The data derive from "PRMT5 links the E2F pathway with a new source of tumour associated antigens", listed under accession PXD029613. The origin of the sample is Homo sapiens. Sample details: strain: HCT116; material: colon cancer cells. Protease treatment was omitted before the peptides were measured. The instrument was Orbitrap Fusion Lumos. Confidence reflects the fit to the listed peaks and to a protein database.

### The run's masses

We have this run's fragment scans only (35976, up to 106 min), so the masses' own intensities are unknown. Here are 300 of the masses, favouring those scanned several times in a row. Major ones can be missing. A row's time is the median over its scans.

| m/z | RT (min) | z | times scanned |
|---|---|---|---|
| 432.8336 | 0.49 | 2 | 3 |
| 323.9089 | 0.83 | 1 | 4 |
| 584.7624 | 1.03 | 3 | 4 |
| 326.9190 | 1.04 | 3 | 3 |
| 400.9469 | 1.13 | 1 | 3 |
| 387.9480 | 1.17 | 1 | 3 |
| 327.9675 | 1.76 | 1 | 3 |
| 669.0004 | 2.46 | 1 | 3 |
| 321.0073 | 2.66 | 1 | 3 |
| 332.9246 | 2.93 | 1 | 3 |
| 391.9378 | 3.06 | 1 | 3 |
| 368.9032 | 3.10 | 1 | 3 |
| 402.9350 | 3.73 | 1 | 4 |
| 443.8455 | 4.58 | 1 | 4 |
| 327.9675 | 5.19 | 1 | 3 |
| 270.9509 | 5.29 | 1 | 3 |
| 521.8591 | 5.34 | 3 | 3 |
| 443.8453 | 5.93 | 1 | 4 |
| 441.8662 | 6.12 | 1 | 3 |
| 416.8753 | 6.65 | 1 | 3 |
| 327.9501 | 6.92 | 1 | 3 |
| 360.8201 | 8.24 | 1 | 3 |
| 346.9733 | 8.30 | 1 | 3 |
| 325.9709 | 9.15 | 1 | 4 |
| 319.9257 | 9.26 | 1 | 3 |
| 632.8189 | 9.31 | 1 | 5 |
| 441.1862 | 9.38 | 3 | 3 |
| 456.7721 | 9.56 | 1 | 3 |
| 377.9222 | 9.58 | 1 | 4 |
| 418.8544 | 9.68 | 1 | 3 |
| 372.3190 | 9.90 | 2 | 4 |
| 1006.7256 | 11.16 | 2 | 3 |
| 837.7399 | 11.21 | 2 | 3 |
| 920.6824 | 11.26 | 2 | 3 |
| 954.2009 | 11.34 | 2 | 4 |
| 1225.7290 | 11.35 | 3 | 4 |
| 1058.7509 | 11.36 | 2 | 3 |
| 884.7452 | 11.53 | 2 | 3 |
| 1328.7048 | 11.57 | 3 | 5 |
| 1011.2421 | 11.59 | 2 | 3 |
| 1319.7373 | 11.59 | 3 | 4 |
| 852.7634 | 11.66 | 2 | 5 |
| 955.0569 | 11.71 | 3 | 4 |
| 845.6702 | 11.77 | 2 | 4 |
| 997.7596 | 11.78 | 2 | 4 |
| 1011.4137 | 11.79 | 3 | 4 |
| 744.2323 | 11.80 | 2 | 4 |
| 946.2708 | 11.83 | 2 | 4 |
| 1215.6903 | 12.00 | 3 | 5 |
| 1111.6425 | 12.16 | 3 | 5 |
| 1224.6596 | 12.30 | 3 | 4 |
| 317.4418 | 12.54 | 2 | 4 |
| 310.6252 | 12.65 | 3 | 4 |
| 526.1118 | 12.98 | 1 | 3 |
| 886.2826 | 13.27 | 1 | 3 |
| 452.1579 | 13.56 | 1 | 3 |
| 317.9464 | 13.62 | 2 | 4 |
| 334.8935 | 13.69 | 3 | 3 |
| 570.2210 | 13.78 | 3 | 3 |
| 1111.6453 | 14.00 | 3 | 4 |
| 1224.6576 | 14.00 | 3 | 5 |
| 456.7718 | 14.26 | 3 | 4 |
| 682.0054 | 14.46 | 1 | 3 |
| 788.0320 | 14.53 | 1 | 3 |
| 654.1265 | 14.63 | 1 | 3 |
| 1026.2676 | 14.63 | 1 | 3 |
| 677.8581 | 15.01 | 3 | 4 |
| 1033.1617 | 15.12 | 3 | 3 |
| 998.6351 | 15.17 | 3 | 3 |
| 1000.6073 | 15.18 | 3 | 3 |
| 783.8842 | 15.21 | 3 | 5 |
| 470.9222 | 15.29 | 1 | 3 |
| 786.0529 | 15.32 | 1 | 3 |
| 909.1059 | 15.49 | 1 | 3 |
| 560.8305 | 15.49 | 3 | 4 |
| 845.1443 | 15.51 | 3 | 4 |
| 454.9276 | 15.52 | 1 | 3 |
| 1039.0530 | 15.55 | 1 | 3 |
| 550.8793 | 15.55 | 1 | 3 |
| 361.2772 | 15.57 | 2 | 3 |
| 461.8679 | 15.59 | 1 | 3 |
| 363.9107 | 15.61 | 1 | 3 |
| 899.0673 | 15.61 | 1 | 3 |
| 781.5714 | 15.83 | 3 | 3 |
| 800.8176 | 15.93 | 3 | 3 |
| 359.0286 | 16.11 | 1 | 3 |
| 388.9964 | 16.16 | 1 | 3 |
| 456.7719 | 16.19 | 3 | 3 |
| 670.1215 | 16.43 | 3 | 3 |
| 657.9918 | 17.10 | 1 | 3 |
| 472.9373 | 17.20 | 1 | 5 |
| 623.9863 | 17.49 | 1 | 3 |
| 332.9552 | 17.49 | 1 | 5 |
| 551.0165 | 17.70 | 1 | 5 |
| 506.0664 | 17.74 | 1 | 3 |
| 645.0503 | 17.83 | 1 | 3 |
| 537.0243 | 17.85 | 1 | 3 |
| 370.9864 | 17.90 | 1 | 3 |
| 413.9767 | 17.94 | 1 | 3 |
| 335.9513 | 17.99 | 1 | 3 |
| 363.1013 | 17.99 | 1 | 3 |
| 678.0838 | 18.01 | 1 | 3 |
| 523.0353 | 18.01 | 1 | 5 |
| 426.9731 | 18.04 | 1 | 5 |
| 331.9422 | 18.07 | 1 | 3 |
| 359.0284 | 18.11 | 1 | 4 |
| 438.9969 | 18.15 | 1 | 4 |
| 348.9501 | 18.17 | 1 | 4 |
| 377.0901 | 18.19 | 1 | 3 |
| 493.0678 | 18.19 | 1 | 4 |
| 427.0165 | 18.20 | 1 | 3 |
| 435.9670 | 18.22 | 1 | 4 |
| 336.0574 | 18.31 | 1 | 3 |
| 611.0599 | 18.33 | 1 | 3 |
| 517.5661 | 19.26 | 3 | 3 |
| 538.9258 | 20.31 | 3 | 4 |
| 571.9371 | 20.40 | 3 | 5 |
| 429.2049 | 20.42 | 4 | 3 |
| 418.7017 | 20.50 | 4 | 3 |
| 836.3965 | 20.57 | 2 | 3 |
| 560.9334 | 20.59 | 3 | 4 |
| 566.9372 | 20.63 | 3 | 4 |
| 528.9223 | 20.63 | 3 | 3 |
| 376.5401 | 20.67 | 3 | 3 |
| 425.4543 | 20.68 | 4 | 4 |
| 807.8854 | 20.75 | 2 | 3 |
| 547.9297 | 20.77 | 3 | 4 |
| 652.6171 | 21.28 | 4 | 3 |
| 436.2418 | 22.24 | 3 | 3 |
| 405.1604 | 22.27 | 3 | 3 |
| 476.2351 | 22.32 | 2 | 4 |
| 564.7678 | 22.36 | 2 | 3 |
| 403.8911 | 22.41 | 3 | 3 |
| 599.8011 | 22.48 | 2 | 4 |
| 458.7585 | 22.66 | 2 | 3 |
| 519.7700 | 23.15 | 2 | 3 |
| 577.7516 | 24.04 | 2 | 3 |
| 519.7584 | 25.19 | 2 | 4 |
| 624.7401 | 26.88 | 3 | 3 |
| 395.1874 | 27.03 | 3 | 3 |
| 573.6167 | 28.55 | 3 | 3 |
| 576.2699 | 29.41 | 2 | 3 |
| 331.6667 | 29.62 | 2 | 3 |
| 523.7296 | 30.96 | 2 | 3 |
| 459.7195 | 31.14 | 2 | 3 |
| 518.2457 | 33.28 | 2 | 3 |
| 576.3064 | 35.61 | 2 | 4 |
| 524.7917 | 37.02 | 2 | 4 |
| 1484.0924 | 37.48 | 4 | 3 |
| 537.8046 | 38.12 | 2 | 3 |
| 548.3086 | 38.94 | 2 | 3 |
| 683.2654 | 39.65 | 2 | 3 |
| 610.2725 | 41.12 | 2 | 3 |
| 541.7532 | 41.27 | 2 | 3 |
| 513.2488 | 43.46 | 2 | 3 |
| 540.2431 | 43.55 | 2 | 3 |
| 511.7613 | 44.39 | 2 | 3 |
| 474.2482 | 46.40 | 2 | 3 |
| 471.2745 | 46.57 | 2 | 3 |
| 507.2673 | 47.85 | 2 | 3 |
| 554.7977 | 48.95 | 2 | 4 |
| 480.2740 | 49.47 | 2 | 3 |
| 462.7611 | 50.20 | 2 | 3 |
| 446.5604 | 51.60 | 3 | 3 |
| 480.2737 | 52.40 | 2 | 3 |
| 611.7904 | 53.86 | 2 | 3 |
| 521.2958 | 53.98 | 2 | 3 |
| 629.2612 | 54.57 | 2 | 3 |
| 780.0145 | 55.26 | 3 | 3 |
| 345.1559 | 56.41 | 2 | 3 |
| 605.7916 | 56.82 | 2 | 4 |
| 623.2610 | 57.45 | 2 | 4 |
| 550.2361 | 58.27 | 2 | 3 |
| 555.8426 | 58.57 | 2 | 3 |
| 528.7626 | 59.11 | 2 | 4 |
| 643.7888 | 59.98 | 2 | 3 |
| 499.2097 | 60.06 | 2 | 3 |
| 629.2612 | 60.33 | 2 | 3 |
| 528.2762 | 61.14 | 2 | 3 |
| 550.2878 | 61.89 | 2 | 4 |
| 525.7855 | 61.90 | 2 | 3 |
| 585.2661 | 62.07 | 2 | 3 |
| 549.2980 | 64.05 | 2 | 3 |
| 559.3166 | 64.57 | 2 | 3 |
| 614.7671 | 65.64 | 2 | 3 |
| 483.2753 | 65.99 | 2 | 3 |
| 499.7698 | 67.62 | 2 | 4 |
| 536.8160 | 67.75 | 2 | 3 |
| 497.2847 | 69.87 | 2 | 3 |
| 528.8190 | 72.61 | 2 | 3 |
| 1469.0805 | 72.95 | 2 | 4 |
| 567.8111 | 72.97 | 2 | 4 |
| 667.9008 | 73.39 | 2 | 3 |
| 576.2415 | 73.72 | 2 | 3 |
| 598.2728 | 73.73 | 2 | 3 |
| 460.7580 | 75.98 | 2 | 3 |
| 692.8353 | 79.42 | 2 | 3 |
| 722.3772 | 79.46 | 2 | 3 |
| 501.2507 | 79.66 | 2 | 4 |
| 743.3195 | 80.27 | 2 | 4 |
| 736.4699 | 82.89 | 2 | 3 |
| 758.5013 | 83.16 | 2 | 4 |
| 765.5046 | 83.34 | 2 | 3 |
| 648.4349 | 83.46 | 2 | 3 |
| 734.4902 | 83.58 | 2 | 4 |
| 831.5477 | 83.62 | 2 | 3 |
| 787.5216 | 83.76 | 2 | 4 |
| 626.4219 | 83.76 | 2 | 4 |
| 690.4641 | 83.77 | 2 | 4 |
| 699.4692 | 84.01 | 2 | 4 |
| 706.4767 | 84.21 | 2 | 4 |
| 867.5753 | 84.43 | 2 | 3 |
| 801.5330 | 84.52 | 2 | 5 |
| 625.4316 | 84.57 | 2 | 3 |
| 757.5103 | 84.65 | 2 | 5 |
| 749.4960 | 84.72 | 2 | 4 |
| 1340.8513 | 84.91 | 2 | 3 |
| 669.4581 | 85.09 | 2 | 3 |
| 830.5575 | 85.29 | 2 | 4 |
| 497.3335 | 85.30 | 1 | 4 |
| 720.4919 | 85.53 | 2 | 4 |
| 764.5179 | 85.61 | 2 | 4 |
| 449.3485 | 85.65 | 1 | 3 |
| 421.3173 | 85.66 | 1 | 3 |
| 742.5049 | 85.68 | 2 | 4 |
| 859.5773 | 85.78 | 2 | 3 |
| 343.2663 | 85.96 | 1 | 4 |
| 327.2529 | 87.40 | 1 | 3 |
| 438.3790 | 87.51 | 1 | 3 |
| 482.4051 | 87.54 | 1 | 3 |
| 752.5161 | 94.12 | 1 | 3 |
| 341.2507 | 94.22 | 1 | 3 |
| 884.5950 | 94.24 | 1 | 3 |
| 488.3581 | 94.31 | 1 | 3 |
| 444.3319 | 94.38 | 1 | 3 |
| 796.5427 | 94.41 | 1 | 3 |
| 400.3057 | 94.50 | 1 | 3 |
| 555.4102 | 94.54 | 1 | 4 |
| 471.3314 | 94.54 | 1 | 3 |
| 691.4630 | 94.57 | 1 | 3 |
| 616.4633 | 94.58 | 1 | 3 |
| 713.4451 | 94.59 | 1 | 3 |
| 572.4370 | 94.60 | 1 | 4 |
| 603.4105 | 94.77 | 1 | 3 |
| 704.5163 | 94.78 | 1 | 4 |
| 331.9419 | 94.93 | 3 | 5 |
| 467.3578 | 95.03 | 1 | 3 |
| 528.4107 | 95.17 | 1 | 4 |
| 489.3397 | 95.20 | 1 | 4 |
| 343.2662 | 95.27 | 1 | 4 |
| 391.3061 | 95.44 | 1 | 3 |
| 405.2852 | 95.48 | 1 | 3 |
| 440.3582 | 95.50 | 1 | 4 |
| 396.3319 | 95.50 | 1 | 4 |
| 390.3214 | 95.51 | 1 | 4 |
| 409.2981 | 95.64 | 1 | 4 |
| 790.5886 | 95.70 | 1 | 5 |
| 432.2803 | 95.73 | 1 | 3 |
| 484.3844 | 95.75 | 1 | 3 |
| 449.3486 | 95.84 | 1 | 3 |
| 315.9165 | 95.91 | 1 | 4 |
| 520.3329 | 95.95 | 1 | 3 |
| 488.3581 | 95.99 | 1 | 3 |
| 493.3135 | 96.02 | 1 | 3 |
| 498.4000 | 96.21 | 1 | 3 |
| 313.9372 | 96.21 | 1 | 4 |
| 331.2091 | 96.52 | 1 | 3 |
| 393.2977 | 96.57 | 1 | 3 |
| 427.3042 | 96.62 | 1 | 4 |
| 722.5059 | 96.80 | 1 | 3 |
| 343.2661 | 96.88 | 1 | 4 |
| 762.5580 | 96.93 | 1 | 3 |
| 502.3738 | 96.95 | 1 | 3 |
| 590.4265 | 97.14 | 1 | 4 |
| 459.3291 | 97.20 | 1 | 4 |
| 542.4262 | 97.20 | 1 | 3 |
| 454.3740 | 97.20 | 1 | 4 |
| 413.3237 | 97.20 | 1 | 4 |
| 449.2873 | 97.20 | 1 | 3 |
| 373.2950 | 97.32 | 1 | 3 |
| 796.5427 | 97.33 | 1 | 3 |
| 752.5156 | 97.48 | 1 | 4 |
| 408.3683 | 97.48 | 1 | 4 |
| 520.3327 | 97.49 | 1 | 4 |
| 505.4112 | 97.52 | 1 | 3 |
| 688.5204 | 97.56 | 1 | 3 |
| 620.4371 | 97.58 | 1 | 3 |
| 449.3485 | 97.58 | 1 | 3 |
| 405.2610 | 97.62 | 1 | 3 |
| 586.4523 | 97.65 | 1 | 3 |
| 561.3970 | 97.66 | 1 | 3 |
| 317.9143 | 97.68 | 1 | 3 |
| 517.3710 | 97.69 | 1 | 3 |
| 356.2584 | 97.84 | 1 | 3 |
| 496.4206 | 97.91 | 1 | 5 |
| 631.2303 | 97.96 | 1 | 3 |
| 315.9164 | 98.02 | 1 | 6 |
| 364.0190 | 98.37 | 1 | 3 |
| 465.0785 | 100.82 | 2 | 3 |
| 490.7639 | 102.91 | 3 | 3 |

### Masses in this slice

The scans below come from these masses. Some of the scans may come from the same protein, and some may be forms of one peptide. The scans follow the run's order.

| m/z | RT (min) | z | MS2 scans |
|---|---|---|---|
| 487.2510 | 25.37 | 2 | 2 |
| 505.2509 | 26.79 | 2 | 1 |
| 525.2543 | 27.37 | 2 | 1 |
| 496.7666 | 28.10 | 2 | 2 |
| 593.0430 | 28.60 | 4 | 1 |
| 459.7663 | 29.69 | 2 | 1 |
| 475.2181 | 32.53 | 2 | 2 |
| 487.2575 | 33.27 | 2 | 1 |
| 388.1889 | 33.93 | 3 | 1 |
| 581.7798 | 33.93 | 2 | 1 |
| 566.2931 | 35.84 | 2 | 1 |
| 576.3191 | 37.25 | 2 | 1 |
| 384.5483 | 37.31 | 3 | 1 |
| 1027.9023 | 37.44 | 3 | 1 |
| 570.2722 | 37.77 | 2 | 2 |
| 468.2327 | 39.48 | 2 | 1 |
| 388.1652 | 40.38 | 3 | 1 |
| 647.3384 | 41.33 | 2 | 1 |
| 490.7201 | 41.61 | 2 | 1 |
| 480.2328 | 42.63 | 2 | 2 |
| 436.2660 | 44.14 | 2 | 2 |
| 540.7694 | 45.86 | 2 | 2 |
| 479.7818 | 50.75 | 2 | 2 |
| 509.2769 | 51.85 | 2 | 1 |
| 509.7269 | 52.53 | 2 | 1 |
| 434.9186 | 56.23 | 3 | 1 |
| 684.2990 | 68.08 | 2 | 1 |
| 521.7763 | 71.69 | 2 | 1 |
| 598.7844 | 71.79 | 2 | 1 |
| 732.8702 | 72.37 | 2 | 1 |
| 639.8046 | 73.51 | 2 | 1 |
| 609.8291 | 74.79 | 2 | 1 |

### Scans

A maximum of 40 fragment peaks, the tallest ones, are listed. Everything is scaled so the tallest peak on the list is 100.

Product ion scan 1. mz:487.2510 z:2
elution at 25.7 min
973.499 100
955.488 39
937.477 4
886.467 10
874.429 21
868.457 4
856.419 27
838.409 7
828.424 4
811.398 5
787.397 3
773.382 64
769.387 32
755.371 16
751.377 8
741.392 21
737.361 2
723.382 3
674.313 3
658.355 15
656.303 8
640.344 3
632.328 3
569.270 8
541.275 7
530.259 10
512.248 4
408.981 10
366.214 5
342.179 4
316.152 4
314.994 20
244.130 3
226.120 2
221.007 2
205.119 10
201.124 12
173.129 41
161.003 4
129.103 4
Peak labels: {"a2": 173.129, "b2": 201.124, "y2": 205.119, "internal DK": 244.130, "b3": 316.152, "y3": 342.179, "y5-H2O": 512.248, "y5": 530.259, "b6": 632.328, "y6-H2O": 640.344, "y6": 658.355, "a7": 741.392, "b7-H2O": 751.377, "y7-H2O": 755.371, "b7": 769.387, "y7": 773.382, "a8": 828.424, "b8-H2O": 838.409, "b8": 856.419, "y8-H2O": 868.457, "y8": 886.467, "parent": 973.499}
Top candidate: SLDKTSHSV
Confidence: high
Other contenders: none
Protein: General transcription factor 3C polypeptide 1 (GTF3C1, Q12789)

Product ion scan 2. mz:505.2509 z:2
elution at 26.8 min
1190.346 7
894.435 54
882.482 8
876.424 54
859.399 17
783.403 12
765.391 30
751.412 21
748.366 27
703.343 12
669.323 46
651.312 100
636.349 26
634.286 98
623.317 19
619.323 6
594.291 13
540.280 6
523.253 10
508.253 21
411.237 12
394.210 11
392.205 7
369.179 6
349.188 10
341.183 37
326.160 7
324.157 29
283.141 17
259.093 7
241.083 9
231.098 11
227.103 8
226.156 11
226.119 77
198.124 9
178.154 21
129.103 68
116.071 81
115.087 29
Peak labels: {"y1": 116.071, "y2-H2O": 226.119, "internal KP": 226.156, "y2-NH3": 227.103, "a2": 231.098, "b2-H2O": 241.083, "b2": 259.093, "internal PGQ": 283.141, "y3-NH3": 324.157, "b6-H2O^2": 326.160, "y3": 341.183, "b3-H2O": 369.179, "internal KPGQ": 411.237, "internal PGQPQ": 508.253, "b5-H2O": 523.253, "y6": 623.317, "b6-H2O": 651.312, "b6": 669.323, "b7-H2O": 748.366, "y7": 751.412, "b8-H2O": 876.424, "b8": 894.435}
Top candidate: EEKPGQPQP
Confidence: high
Other contenders: none
Protein: FMR1-interacting protein NUFIP2 (NUFIP2, Q7Z417)

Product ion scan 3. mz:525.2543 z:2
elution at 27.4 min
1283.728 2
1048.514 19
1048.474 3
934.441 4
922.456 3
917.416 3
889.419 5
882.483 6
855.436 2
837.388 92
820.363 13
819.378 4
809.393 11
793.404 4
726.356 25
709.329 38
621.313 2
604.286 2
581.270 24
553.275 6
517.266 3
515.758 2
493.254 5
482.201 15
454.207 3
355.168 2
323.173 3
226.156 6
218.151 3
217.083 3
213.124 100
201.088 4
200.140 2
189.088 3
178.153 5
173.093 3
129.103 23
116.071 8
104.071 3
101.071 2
Peak labels: {"imm. Q": 101.071, "y1": 116.071, "a2": 189.088, "y2": 213.124, "b2": 217.083, "y3-H2O": 323.173, "b6^2": 355.168, "a4": 454.207, "b4": 482.201, "internal QHVQ": 493.254, "a5": 553.275, "b5": 581.270, "b6": 709.329, "a7": 809.393, "b7-H2O": 819.378, "b7-NH3": 820.363, "b7": 837.388, "b8-NH3": 917.416, "b8": 934.441}
Top candidate: SEQHVQQPP
Confidence: high
Other contenders: none
Protein: Aryl hydrocarbon receptor nuclear translocator (ARNT, P27540)

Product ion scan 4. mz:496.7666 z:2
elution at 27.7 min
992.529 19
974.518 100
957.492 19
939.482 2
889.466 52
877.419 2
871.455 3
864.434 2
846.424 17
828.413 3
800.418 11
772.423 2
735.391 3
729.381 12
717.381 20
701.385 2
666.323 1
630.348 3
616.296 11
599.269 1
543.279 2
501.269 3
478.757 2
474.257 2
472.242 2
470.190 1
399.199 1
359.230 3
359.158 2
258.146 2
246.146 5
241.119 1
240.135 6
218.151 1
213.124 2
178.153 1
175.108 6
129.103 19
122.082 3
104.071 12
Peak labels: {"y1-H2O": 129.103, "b2-H2O": 240.135, "b2-NH3": 241.119, "b2": 258.146, "b6": 630.348, "b7": 717.381, "y7": 735.391, "b8-H2O": 828.413, "b8": 846.424, "y8": 864.434, "parent": 992.529}
Top candidate: KESTLASEK
Confidence: high
Other contenders: none
Protein: Smoothelin-like protein 1 (SMTNL1, A8MU46)

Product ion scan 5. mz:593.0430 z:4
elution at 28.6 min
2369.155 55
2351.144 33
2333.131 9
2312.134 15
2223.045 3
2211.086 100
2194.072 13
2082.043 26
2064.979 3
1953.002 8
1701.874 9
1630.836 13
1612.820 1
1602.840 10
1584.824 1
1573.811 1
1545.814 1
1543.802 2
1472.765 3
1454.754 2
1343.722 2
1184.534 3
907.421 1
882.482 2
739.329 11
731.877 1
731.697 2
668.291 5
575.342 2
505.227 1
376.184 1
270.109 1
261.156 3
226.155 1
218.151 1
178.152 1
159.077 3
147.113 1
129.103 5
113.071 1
Peak labels: {"y1-H2O": 129.103, "y1": 147.113, "b2": 159.077, "b3-H2O": 270.109, "y3": 376.184, "y4": 505.227, "y5": 668.291, "b12^2": 731.877, "y6": 739.329, "y8": 907.421, "a14": 1602.840, "b14-H2O": 1612.820, "b14": 1630.836, "b15": 1701.874, "y16": 1953.002, "y17": 2082.043, "y18-NH3": 2194.072, "y18": 2211.086, "b19": 2223.045, "y19": 2312.134, "parent": 2369.155}
Top candidate: GTEEFERSKRKNPAAYENDK
Confidence: high
Other contenders: none
Protein: Cytochrome b-c1 complex subunit 8 (UQCRQ, O14949)

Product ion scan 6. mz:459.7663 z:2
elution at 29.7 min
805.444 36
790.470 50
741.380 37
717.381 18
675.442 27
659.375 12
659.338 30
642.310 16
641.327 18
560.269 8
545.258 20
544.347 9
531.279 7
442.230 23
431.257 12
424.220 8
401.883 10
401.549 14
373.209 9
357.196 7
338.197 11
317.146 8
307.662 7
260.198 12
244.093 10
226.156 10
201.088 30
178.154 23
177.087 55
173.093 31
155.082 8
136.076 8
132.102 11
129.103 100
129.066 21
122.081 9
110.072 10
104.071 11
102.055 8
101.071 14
Peak labels: {"a2": 101.071, "b2": 129.066, "y1": 132.102, "b3": 244.093, "y2": 260.198, "y8^2": 431.257, "b6": 560.269, "b7-H2O": 641.327, "b7-NH3": 642.310, "b7": 659.338, "y6": 675.442, "y7": 790.470}
Top candidate: GADSKTVKL
Confidence: high
Other contenders: none
Protein: Ubiquitin carboxyl-terminal hydrolase 36 (USP36, Q9P275)

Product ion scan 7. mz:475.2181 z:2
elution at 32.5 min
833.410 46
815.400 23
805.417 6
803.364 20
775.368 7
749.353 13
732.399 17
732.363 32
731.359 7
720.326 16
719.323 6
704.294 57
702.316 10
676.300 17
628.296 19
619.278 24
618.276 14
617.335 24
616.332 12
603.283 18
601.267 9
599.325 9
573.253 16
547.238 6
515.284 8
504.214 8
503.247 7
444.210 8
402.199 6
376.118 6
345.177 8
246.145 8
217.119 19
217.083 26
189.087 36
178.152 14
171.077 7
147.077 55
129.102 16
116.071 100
Peak labels: {"y2": 147.077, "y3": 246.145, "internal DEM": 376.118, "b4": 444.210, "internal KDEM": 504.214, "b5": 573.253, "a6": 676.300, "b6": 704.294, "y7": 749.353, "a7": 775.368, "b7": 803.364}
Top candidate: AEKDEMVGA
Confidence: high
Other contenders: none
Protein: Sorting nexin-18 (SNX18, Q96RF0) (or a close relative)

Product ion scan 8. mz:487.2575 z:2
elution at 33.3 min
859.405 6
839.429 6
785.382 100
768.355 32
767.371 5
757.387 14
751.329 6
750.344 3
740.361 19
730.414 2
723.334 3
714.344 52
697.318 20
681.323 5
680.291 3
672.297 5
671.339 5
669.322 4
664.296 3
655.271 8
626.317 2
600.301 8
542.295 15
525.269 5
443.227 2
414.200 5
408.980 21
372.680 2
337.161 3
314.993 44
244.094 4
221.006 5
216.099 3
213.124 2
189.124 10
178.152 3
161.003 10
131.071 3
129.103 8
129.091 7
Peak labels: {"y2": 189.124, "a2": 216.099, "b2": 244.094, "b5": 600.301, "b6": 671.339, "y7": 730.414, "a7": 757.387, "b7-H2O": 767.371, "b7-NH3": 768.355, "b7": 785.382}
Top candidate: ENSLRANLG
Confidence: medium
Other contenders: none

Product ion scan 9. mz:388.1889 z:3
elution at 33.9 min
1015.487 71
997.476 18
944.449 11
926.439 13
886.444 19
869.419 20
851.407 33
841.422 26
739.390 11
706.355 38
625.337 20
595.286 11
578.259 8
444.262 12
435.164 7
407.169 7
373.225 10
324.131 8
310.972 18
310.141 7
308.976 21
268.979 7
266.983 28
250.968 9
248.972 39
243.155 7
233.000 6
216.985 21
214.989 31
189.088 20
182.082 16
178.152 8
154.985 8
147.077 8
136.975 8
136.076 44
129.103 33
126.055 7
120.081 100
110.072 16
Peak labels: {"imm. F": 120.081, "imm. Y": 136.076, "y2": 147.077, "y3": 310.141, "internal EREY": 578.259, "y7-NH3": 869.419, "y7": 886.444, "y8-H2O": 997.476, "y8": 1015.487}
Top candidate: FEREYKYGA
Confidence: high
Other contenders: none
Protein: Ornithine aminotransferase, mitochondrial (OAT, P04181)

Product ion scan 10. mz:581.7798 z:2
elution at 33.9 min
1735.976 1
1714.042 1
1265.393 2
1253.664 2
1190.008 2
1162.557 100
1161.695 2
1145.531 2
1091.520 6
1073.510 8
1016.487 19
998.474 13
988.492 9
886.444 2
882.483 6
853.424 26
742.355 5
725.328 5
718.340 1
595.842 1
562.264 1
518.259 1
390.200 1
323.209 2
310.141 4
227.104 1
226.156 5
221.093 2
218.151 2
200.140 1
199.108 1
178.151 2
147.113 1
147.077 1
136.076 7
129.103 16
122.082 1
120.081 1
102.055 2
Same neutral mass as scan 9, at another charge and at about the same time. The peaks in common include that scan's y2, y3 and y7.
Peak labels: {"imm. E": 102.055, "imm. F": 120.081, "imm. Y": 136.076, "y2": 147.077, "y3": 310.141, "b4": 562.264, "b5": 725.328, "b6": 853.424, "y7": 886.444, "a7": 988.492, "b7-H2O": 998.474, "b7": 1016.487, "b8": 1073.510, "parent": 1162.557}
Top candidate: FEREYKYGA
Confidence: high
Other contenders: none
Protein: Ornithine aminotransferase, mitochondrial (OAT, P04181)

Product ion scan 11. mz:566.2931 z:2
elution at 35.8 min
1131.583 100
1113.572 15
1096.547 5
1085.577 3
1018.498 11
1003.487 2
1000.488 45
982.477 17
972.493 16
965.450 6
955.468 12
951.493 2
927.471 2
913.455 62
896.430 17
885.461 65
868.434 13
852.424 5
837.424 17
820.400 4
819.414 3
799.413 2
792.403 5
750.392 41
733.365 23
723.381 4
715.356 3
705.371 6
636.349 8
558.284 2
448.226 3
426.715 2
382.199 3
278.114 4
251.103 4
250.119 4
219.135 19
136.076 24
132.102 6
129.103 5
Peak labels: {"y1": 132.102, "imm. Y": 136.076, "y2": 219.135, "internal YN-CO": 250.119, "internal YS": 251.103, "internal YN": 278.114, "y3": 382.199, "b7-H2O^2": 448.226, "b5": 636.349, "b6-NH3": 733.365, "b6": 750.392, "a7": 885.461, "b7-NH3": 896.430, "b7": 913.455, "a8": 972.493, "b8-H2O": 982.477, "b8": 1000.488, "y8": 1003.487, "parent": 1131.583}
Top candidate: KRSTYNYSL
Confidence: high
Other contenders: none
Protein: General transcription factor 3C polypeptide 5 (GTF3C5, Q9Y5Q8)

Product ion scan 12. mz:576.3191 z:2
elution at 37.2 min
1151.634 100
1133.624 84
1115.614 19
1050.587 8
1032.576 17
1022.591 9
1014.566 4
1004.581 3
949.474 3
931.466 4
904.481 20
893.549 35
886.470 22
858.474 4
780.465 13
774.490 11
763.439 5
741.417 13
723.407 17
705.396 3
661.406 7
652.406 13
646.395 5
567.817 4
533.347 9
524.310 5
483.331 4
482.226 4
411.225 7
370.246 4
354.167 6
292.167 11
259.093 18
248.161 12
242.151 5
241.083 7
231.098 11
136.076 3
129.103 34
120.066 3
Peak labels: {"y1": 120.066, "imm. Y": 136.076, "a2": 231.098, "b2-H2O": 241.083, "internal LQ": 242.151, "y2": 248.161, "b2": 259.093, "internal YK": 292.167, "b3-H2O": 354.167, "internal LQK": 370.246, "y3": 411.225, "b4-H2O": 482.226, "internal LQKI": 483.331, "y4": 524.310, "internal KIYK": 533.347, "y5": 652.406, "b6-H2O": 723.407, "b6": 741.417, "y6-NH3": 763.439, "y6": 780.465, "b7-H2O": 886.470, "y7": 893.549, "b7": 904.481, "y8-H2O": 1004.581, "b8-H2O": 1014.566, "y8": 1022.591, "b8": 1032.576, "parent": 1151.634}
Top candidate: EELQKIYKT
Confidence: high
Other contenders: none
Protein: Sorting nexin-14 (SNX14, Q9Y5W7)

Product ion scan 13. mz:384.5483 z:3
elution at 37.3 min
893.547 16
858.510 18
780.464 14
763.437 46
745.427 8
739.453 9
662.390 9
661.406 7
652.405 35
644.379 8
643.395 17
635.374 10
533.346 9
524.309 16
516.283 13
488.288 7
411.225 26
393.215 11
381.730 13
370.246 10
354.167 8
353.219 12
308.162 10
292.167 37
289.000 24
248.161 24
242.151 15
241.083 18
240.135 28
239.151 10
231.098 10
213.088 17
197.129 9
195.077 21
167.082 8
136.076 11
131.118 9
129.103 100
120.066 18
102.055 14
Same neutral mass as scan 12, in a different charge state and at about the same time. Shared peaks include scan 12's y1, y2, y3, y4, y5, y6 and y7.
Peak labels: {"a1": 102.055, "y1": 120.066, "imm. Y": 136.076, "a2": 231.098, "b2-H2O": 241.083, "internal LQ": 242.151, "y2": 248.161, "internal YK": 292.167, "b3-H2O": 354.167, "internal LQK": 370.246, "y6-H2O^2": 381.730, "y3-H2O": 393.215, "y3": 411.225, "y4": 524.309, "internal KIYK": 533.346, "y5-NH3": 635.374, "y5": 652.405, "y6-NH3": 763.437, "y6": 780.464, "y7": 893.547}
Top candidate: EELQKIYKT
Confidence: high
Other contenders: none
Protein: Sorting nexin-14 (SNX14, Q9Y5W7)

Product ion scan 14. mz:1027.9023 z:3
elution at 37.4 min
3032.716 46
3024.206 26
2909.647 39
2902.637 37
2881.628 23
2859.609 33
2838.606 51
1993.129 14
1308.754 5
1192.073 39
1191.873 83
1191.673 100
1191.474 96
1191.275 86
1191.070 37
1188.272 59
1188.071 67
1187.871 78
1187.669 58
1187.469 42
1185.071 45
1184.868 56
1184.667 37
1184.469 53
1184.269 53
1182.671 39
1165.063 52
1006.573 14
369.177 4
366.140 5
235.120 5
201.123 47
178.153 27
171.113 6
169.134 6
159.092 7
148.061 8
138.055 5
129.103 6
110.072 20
Peak labels: none made
Top candidate: no reliable match

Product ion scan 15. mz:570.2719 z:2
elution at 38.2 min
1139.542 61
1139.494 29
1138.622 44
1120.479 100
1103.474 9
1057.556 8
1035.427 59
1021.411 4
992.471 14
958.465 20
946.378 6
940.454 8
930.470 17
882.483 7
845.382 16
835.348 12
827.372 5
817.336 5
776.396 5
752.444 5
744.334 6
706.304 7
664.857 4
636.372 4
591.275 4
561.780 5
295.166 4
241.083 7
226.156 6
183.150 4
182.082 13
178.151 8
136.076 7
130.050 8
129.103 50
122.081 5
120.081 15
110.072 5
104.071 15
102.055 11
Peak labels: {"imm. E": 102.055, "imm. H": 110.072, "imm. F": 120.081, "imm. Y": 136.076, "y1": 182.082, "y2": 295.166, "b6": 744.334, "y6": 776.396, "b7-H2O": 827.372, "b7": 845.382, "a8": 930.470, "b8-H2O": 940.454, "b8": 958.465, "y8": 992.471, "parent": 1139.542}
Top candidate: FSEHDKTLY
Confidence: high
Other contenders: none
Protein: Tight junction protein 1 (TJP1, Q07157)

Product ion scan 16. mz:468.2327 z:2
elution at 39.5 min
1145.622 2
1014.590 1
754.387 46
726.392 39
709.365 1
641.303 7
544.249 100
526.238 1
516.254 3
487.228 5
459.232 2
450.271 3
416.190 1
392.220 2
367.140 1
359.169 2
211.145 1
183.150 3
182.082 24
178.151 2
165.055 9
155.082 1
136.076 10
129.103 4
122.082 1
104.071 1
Peak labels: {"imm. Y": 136.076, "internal GP": 155.082, "y1": 182.082, "internal PL-CO": 183.150, "internal PL": 211.145, "b3": 359.169, "y3": 392.220, "b4": 416.190, "parent-H2O^2": 459.232, "b5": 487.228, "a6": 516.254, "b6-H2O": 526.238, "b6": 544.249, "b7": 641.303, "a8": 726.392, "b8": 754.387}
Top candidate: RSDGAGPLY
Confidence: high
Other contenders: none
Protein: Ubiquinone biosynthesis protein COQ4 homolog, mitochondrial (COQ4, Q9Y3A0)

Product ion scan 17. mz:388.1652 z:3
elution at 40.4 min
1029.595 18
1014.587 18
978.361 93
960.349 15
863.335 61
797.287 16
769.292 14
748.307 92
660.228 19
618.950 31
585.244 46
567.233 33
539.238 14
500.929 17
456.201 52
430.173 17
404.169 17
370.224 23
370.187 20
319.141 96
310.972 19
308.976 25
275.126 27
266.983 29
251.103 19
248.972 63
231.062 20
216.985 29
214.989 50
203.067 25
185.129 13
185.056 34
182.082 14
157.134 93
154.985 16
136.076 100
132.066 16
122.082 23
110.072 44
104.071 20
Peak labels: {"imm. H": 110.072, "imm. Y": 136.076, "a2": 157.134, "y1": 182.082, "b2": 185.129, "internal DD-CO": 203.067, "internal DD": 231.062, "internal HH": 275.126, "y2": 319.141, "internal EHH": 404.169, "internal YEH": 430.173, "y3": 456.201, "y4-H2O": 567.233, "y4": 585.244, "y5": 748.307, "y6": 863.335, "y7-H2O": 960.349, "y7": 978.361}
Top candidate: ALDDYEHHY
Confidence: high
Other contenders: none
Protein: Zinc finger protein 511 (ZNF511, Q8NB15)

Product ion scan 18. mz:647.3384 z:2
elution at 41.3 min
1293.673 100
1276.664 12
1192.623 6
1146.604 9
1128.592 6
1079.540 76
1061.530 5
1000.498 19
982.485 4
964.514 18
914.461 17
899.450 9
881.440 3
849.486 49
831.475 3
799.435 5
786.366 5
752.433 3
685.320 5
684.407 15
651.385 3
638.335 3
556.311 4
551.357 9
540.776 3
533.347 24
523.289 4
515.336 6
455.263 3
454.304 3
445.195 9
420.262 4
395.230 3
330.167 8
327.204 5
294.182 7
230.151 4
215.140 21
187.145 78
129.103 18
Peak labels: {"a2": 187.145, "b2": 215.140, "internal TK": 230.151, "y2": 294.182, "internal PTK": 327.204, "b3": 330.167, "y3": 395.230, "b4": 445.195, "internal PTKQ": 455.263, "y4": 523.289, "internal PTKQT": 556.311, "parent-H2O^2": 638.335, "y5": 651.385, "internal PTKQTK": 684.407, "y6": 752.433, "y7-H2O": 831.475, "y7": 849.486, "b8-H2O": 881.440, "b8": 899.450, "y8": 964.514, "b9-H2O": 982.485, "b9": 1000.498, "y9-H2O": 1061.530, "y9": 1079.540, "b10": 1128.592, "y10": 1192.623, "parent": 1293.673}
Top candidate: TIDDPTKQTKF
Confidence: high
Other contenders: none
Protein: Sorting nexin-18 (SNX18, Q96RF0)

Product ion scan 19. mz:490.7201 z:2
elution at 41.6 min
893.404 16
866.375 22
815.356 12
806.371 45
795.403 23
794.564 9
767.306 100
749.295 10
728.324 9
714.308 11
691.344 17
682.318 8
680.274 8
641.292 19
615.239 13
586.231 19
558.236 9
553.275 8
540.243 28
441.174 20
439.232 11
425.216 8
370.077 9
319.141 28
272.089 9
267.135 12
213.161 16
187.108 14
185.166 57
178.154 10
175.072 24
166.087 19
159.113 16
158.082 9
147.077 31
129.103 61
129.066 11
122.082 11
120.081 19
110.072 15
Peak labels: {"imm. H": 110.072, "imm. F": 120.081, "a2": 147.077, "y1": 166.087, "b2": 175.072, "y2": 267.135, "b3-H2O": 272.089, "internal STHV": 425.216, "internal THVT": 439.232, "internal DSTH": 441.174, "b6": 615.239, "y6": 691.344, "b7": 714.308, "y7": 806.371, "b8": 815.356, "y8": 893.404}
Top candidate: SSDSTHVTF
Confidence: high
Other contenders: none
Protein: Oxysterol-binding protein-related protein 8 (OSBPL8, Q9BZF1)

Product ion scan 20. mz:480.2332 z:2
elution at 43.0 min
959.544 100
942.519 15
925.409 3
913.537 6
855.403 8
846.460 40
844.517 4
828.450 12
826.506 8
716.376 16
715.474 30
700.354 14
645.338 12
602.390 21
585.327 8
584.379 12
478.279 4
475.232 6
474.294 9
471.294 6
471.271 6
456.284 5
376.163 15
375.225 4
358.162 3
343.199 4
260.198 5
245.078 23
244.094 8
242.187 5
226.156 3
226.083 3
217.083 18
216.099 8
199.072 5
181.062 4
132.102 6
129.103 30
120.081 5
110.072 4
Peak labels: {"imm. H": 110.072, "a2": 216.099, "b2-H2O": 226.083, "b2": 244.094, "y3": 376.163, "y4": 475.232, "y6": 645.338, "y7": 716.376}
Top candidate: NEAGLVHGY
Confidence: fairly high
Other contenders: none
Protein: Four-jointed box protein 1 (FJX1, Q86VR8)
Likely interfering peptide: DELKVDKI, 2+, precursor 480.27. Ions: y1 132.102, b2 245.078, y2 260.198, b3 358.162, y3 375.225, y4 474.294, b5 585.327, y5 602.390, b6 700.354, y6 715.474, b7 828.450, y7 844.517

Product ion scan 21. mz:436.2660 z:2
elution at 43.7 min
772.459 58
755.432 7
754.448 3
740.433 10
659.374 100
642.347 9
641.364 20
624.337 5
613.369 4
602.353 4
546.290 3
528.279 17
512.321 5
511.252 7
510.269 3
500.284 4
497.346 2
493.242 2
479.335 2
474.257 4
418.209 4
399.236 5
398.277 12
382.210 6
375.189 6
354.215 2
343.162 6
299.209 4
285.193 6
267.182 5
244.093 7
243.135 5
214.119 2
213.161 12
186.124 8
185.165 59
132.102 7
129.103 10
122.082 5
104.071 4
Peak labels: {"y1": 132.102, "a2": 185.165, "internal GK": 186.124, "b2": 213.161, "internal VN": 214.119, "y2-H2O": 243.135, "internal NE": 244.093, "internal GKV": 285.193, "internal LGK": 299.209, "internal VNE": 343.162, "y3": 375.189, "b4": 398.277, "internal GKVN": 399.236, "y4": 474.257, "b5-H2O": 479.335, "b5": 497.346, "y5": 602.353, "y6-H2O": 641.364, "y6-NH3": 642.347, "y6": 659.374, "b7": 740.433, "y7-H2O": 754.448, "y7-NH3": 755.432, "y7": 772.459}
Top candidate: VLGKVNEI
Confidence: high
Other contenders: none
Protein: Dynactin subunit 2 (DCTN2, Q13561)

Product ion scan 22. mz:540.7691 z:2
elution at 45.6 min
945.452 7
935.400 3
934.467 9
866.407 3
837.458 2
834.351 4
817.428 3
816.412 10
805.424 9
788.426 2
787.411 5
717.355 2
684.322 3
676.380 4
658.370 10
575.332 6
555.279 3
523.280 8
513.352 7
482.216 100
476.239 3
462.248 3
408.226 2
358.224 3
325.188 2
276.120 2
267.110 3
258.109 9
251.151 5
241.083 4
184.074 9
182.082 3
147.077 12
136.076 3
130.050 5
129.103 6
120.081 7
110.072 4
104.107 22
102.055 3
Peak labels: {"imm. E": 102.055, "imm. H": 110.072, "y1-NH3": 130.050, "y1": 147.077, "b2": 251.151, "y2-H2O": 258.109, "y2": 276.120, "internal LPN": 325.188, "b4": 462.248, "internal PNLTE": 555.279, "b5": 575.332, "b6-H2O": 658.370, "b6": 676.380, "internal PNLTEE": 684.322, "b7-H2O": 787.411, "b7": 805.424, "b8": 934.467}
Top candidate: HLPNLTEEQ
Confidence: high
Other contenders: none
Protein: Immunoglobulin G-binding protein A (spa, P38507, Staphylococcus aureus), a common contaminant

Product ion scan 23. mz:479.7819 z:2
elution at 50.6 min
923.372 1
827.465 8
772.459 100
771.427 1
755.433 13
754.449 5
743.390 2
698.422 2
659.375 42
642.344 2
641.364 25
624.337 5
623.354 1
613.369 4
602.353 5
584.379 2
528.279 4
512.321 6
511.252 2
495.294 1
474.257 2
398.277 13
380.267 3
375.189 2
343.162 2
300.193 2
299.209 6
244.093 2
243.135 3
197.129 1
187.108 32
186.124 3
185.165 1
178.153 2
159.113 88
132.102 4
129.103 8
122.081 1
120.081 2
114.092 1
Compared with scan 21, this peptide measures about 87.03 Da heavier. The peaks in common include scan 21's y1, y3, y4, y5, y6 and y7. Moved by the same mass: scan 21's b2 to 300.193 (b3 here), b5 to 584.379 (b6 here), b7 to 827.465 (b8 here).
Peak labels: {"y1-H2O": 114.092, "y1": 132.102, "a2": 159.113, "internal GK": 186.124, "b2": 187.108, "y2-H2O": 243.135, "internal NE": 244.093, "internal LGK": 299.209, "b3": 300.193, "internal VNE": 343.162, "y3": 375.189, "internal VLGK": 398.277, "y4": 474.257, "b6": 584.379, "y5": 602.353, "y6-H2O": 641.364, "y6-NH3": 642.344, "y6": 659.375, "b7": 698.422, "y7-H2O": 754.449, "y7-NH3": 755.433, "y7": 772.459, "b8": 827.465}
Top candidate: SVLGKVNEI
Confidence: high
Other contenders: none
Protein: Dynactin subunit 2 (DCTN2, Q13561)

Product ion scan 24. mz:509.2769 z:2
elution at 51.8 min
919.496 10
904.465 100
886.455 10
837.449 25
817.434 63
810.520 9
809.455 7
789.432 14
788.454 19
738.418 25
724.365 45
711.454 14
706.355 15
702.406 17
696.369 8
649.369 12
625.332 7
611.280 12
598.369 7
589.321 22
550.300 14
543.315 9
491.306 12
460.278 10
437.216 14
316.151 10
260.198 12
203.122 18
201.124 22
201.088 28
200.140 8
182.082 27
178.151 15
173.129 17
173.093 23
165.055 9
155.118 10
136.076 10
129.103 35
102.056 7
Peak labels: {"imm. E": 102.056, "a2": 173.129, "b2": 201.124, "y2": 260.198, "b3": 316.151, "y4": 460.278, "y5": 589.321, "y6": 702.406, "y7": 817.434, "b8": 886.455, "y8": 904.465}
Top candidate: LSDLEAEKL
Confidence: high
Other contenders: none
Protein: Stearoyl-CoA desaturase (SCD, O00767)

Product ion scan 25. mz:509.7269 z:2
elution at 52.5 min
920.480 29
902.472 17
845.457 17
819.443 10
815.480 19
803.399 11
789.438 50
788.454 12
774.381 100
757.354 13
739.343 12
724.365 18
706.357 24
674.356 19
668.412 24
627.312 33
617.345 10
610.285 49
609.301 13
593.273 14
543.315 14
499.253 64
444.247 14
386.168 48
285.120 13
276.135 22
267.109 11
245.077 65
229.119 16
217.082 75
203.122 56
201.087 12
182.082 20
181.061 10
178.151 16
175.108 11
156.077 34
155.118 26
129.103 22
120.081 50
Peak labels: {"imm. F": 120.081, "y1": 156.077, "a2": 217.082, "b2": 245.077, "y2-H2O": 267.109, "internal FQ": 276.135, "y2": 285.120, "y3": 386.168, "y4": 499.253, "y5-H2O": 609.301, "y5-NH3": 610.285, "y5": 627.312, "y6-NH3": 757.354, "y6": 774.381}
Top candidate: DEFQITEH
Confidence: high
Other contenders: none
Protein: Voltage-dependent P/Q-type calcium channel subunit alpha-1A (CACNA1A, O00555)

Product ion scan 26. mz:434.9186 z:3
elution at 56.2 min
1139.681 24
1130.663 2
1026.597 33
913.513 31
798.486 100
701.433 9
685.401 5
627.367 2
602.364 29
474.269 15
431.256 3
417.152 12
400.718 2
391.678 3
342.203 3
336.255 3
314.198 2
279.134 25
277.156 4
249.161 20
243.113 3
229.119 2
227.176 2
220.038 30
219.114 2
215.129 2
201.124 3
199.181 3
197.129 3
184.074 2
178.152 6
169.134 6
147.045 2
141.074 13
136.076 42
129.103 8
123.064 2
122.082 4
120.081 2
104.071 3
Peak labels: {"imm. Y": 136.076, "a2": 199.181, "b2": 227.176, "b3": 342.203, "y6": 701.433, "y7": 798.486}
Top candidate: ILDYPLGDKLR
Confidence: low
Other contenders: YILELRPGSGVV (very low)
More than one sequence is compatible with the scan.
Protein: Small subunit processome component 20 homolog (UTP20, O75691), if the peptide is right

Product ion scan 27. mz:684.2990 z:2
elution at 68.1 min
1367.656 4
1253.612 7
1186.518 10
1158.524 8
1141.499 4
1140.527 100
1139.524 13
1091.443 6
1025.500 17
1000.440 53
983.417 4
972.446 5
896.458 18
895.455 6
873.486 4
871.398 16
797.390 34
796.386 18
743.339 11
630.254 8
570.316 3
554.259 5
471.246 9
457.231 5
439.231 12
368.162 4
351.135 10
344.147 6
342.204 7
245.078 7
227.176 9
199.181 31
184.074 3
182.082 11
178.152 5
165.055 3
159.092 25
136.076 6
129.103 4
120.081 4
Peak labels: {"imm. F": 120.081, "imm. Y": 136.076, "imm. W": 159.092, "y1": 182.082, "y2": 368.162, "b5": 630.254, "b6": 743.339, "b7": 871.398, "a8": 972.446, "b8-NH3": 983.417, "b8": 1000.440, "a9": 1158.524, "b9": 1186.518}
Top candidate: FTDHELQEWY
Confidence: fairly high
Other contenders: none
Protein: Hippocalcin-like protein 1 (HPCAL1, P37235)

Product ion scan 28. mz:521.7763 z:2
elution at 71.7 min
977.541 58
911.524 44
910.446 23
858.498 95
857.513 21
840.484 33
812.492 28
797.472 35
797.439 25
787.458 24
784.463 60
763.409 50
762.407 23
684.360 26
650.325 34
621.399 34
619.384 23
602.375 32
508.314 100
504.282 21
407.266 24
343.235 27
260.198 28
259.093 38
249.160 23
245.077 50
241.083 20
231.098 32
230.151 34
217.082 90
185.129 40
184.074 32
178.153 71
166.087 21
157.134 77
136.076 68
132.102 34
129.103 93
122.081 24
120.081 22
Peak labels: {"imm. F": 120.081, "imm. Y": 136.076, "y1": 166.087, "a2": 231.098, "b2-H2O": 241.083, "b2": 259.093, "internal ITK": 343.235, "y3": 407.266, "y4": 508.314, "y5": 621.399, "y6": 784.463}
Top candidate: EEYITKLF
Confidence: high
Other contenders: none
Protein: Ornithine aminotransferase, mitochondrial (OAT, P04181)

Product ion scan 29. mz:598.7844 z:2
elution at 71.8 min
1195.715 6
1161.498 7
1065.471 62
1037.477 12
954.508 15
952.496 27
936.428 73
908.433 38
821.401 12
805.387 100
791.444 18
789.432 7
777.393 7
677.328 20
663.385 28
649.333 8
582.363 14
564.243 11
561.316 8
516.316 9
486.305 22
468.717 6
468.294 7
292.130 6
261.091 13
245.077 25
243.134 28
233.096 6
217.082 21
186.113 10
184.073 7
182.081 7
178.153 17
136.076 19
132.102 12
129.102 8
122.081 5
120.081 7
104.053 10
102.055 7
Peak labels: {"imm. E": 102.055, "imm. M": 104.053, "y1": 132.102, "imm. Y": 136.076, "a2": 217.082, "internal ME-CO": 233.096, "y2-H2O": 243.134, "b2": 245.077, "internal ME": 261.091, "b7^2": 468.717, "internal YRIQ": 561.316, "b4": 564.243, "a5": 649.333, "b5": 677.328, "a6": 777.393, "y6": 789.432, "b6": 805.387, "a7": 908.433, "b7": 936.428, "y7": 952.496, "a8": 1037.477, "b8": 1065.471}
Top candidate: DEYRIQMEL
Confidence: high
Other contenders: none
Protein: Autophagy-related protein 2 homolog B (ATG2B, Q96BY7)

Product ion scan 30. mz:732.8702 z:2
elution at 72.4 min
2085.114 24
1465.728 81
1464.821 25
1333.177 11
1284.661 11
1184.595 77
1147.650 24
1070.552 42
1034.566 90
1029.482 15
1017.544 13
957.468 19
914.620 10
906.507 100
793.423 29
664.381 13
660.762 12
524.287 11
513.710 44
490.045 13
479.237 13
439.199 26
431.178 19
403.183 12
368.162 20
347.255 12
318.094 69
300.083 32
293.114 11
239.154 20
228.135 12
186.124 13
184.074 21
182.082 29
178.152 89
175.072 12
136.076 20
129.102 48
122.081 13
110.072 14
Peak labels: {"imm. Y": 136.076, "a2": 175.072, "y1": 182.082, "internal IN": 228.135, "b3-H2O": 300.083, "b3": 318.094, "a4": 403.183, "b4": 431.178, "b8^2": 479.237, "y5": 664.381, "y6": 793.423, "y7": 906.507, "b8": 957.468, "y8-NH3": 1017.544, "y8": 1034.566, "b9": 1070.552, "y9": 1147.650, "b10": 1184.595}
Top candidate: DSDLQLERINVY
Confidence: high
Other contenders: none
Protein: Tubulin beta-4A chain (TUBB4A, P04350) (or a close relative)

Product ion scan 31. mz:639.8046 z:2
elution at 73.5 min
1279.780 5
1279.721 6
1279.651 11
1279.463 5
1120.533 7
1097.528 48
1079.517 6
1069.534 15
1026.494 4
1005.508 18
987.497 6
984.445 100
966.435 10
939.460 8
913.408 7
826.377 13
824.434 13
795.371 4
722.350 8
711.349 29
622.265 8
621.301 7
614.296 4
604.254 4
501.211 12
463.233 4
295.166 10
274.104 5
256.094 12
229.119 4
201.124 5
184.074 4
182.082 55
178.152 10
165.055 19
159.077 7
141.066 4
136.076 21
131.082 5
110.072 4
Peak labels: {"imm. H": 110.072, "a2": 131.082, "imm. Y": 136.076, "b2-H2O": 141.066, "b2": 159.077, "y1": 182.082, "internal DL-CO": 201.124, "internal DL": 229.119, "b3-H2O": 256.094, "b3": 274.104, "y2": 295.166, "internal DPIH": 463.233, "internal HTFD": 501.211, "b6": 621.301, "internal PIHTFD": 711.349, "b7": 722.350, "y6": 795.371, "b9-H2O": 966.435, "b9": 984.445, "y8-H2O": 987.497, "y8": 1005.508, "a10": 1069.534, "b10-H2O": 1079.517, "b10": 1097.528, "y9": 1120.533}
Top candidate: ASDPIHTFDLY
Confidence: high
Other contenders: none
Protein: WD repeat-containing protein 81 (WDR81, Q562E7)

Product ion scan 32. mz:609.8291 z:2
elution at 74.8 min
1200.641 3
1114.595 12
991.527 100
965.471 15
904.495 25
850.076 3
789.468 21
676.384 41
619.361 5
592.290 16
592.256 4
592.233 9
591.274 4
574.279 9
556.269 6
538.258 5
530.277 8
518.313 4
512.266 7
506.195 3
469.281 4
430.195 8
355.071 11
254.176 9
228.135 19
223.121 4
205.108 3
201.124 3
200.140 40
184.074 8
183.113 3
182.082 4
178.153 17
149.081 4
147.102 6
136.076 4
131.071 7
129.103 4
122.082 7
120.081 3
Peak labels: {"internal LS-H2O": 183.113, "a2": 200.140, "internal LS": 201.124, "b2": 228.135, "b4": 430.195, "y4": 518.313, "y5": 619.361, "y6": 676.384, "y7": 789.468, "y8": 904.495, "y9": 991.527}
Top candidate: NLSDIGTIMRV
Confidence: high
Other contenders: none
Protein: Histone-lysine N-methyltransferase, H3 lysine-79 specific (DOT1L, Q8TEK3)

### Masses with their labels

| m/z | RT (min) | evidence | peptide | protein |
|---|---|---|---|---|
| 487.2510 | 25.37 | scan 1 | SLDKTSHSV | GTF3C1 |
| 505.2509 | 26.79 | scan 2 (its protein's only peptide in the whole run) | EEKPGQPQP | NUFIP2 (rests on one peptide) |
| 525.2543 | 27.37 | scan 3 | SEQHVQQPP | ARNT |
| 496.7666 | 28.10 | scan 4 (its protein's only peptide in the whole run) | KESTLASEK | SMTNL1 (rests on one peptide) |
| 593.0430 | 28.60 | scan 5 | GTEEFERSKRKNPAAYENDK | UQCRQ |
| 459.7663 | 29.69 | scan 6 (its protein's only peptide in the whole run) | GADSKTVKL | USP36 (rests on one peptide) |
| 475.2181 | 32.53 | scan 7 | AEKDEMVGA | SNX18 (or a close relative) |
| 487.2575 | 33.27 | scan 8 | ENSLRANLG (uncertain) | - |
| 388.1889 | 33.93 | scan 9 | FEREYKYGA | OAT |
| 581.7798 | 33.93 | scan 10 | FEREYKYGA | OAT |
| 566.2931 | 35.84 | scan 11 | KRSTYNYSL | GTF3C5 |
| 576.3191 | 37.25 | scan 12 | EELQKIYKT | SNX14 |
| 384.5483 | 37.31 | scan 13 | EELQKIYKT | SNX14 |
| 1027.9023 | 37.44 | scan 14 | not assigned | - |
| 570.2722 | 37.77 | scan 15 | FSEHDKTLY | TJP1 |
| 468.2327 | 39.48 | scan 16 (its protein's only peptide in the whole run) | RSDGAGPLY | COQ4 (rests on one peptide) |
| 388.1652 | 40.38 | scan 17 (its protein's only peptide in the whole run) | ALDDYEHHY | ZNF511 (rests on one peptide) |
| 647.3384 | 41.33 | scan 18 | TIDDPTKQTKF | SNX18 |
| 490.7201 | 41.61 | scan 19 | SSDSTHVTF | OSBPL8 |
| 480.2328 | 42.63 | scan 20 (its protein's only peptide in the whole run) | NEAGLVHGY | FJX1 (rests on one peptide) |
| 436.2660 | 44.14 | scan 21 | VLGKVNEI | DCTN2 |
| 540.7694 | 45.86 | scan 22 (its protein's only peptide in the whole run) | HLPNLTEEQ | spa of Staphylococcus aureus, a contaminant (rests on one peptide) |
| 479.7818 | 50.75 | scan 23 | SVLGKVNEI | DCTN2 |
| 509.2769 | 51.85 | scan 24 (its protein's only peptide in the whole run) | LSDLEAEKL | SCD (rests on one peptide) |
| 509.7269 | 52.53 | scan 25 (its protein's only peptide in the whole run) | DEFQITEH | CACNA1A (rests on one peptide) |
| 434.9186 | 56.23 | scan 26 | ILDYPLGDKLR (uncertain) | UTP20, if the peptide is right |
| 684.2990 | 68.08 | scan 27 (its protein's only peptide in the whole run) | FTDHELQEWY | HPCAL1 (rests on one peptide) |
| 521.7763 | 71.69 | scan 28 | EEYITKLF | OAT |
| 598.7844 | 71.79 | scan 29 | DEYRIQMEL | ATG2B |
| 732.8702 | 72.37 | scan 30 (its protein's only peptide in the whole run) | DSDLQLERINVY | TUBB4A (or a close relative) (rests on one peptide) |
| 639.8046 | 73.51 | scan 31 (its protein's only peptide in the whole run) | ASDPIHTFDLY | WDR81 (rests on one peptide) |
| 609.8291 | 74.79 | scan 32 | NLSDIGTIMRV | DOT1L |

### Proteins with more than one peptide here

- Scans 7 and 18: 2 peptides of Sorting nexin-18 (SNX18, Q96RF0). These scans cover residues 279-289 and 397-405 of its 628 residues. 1 of the peptides could also come from a close relative.
- Scans 9, 10 and 28: 2 peptides of Ornithine aminotransferase, mitochondrial (OAT, P04181). These scans cover residues 44-52 and 124-131 of its 439 residues.
- Scans 21 and 23: 2 peptides of Dynactin subunit 2 (DCTN2, Q13561). These scans cover residues 285-293 of its 401 residues.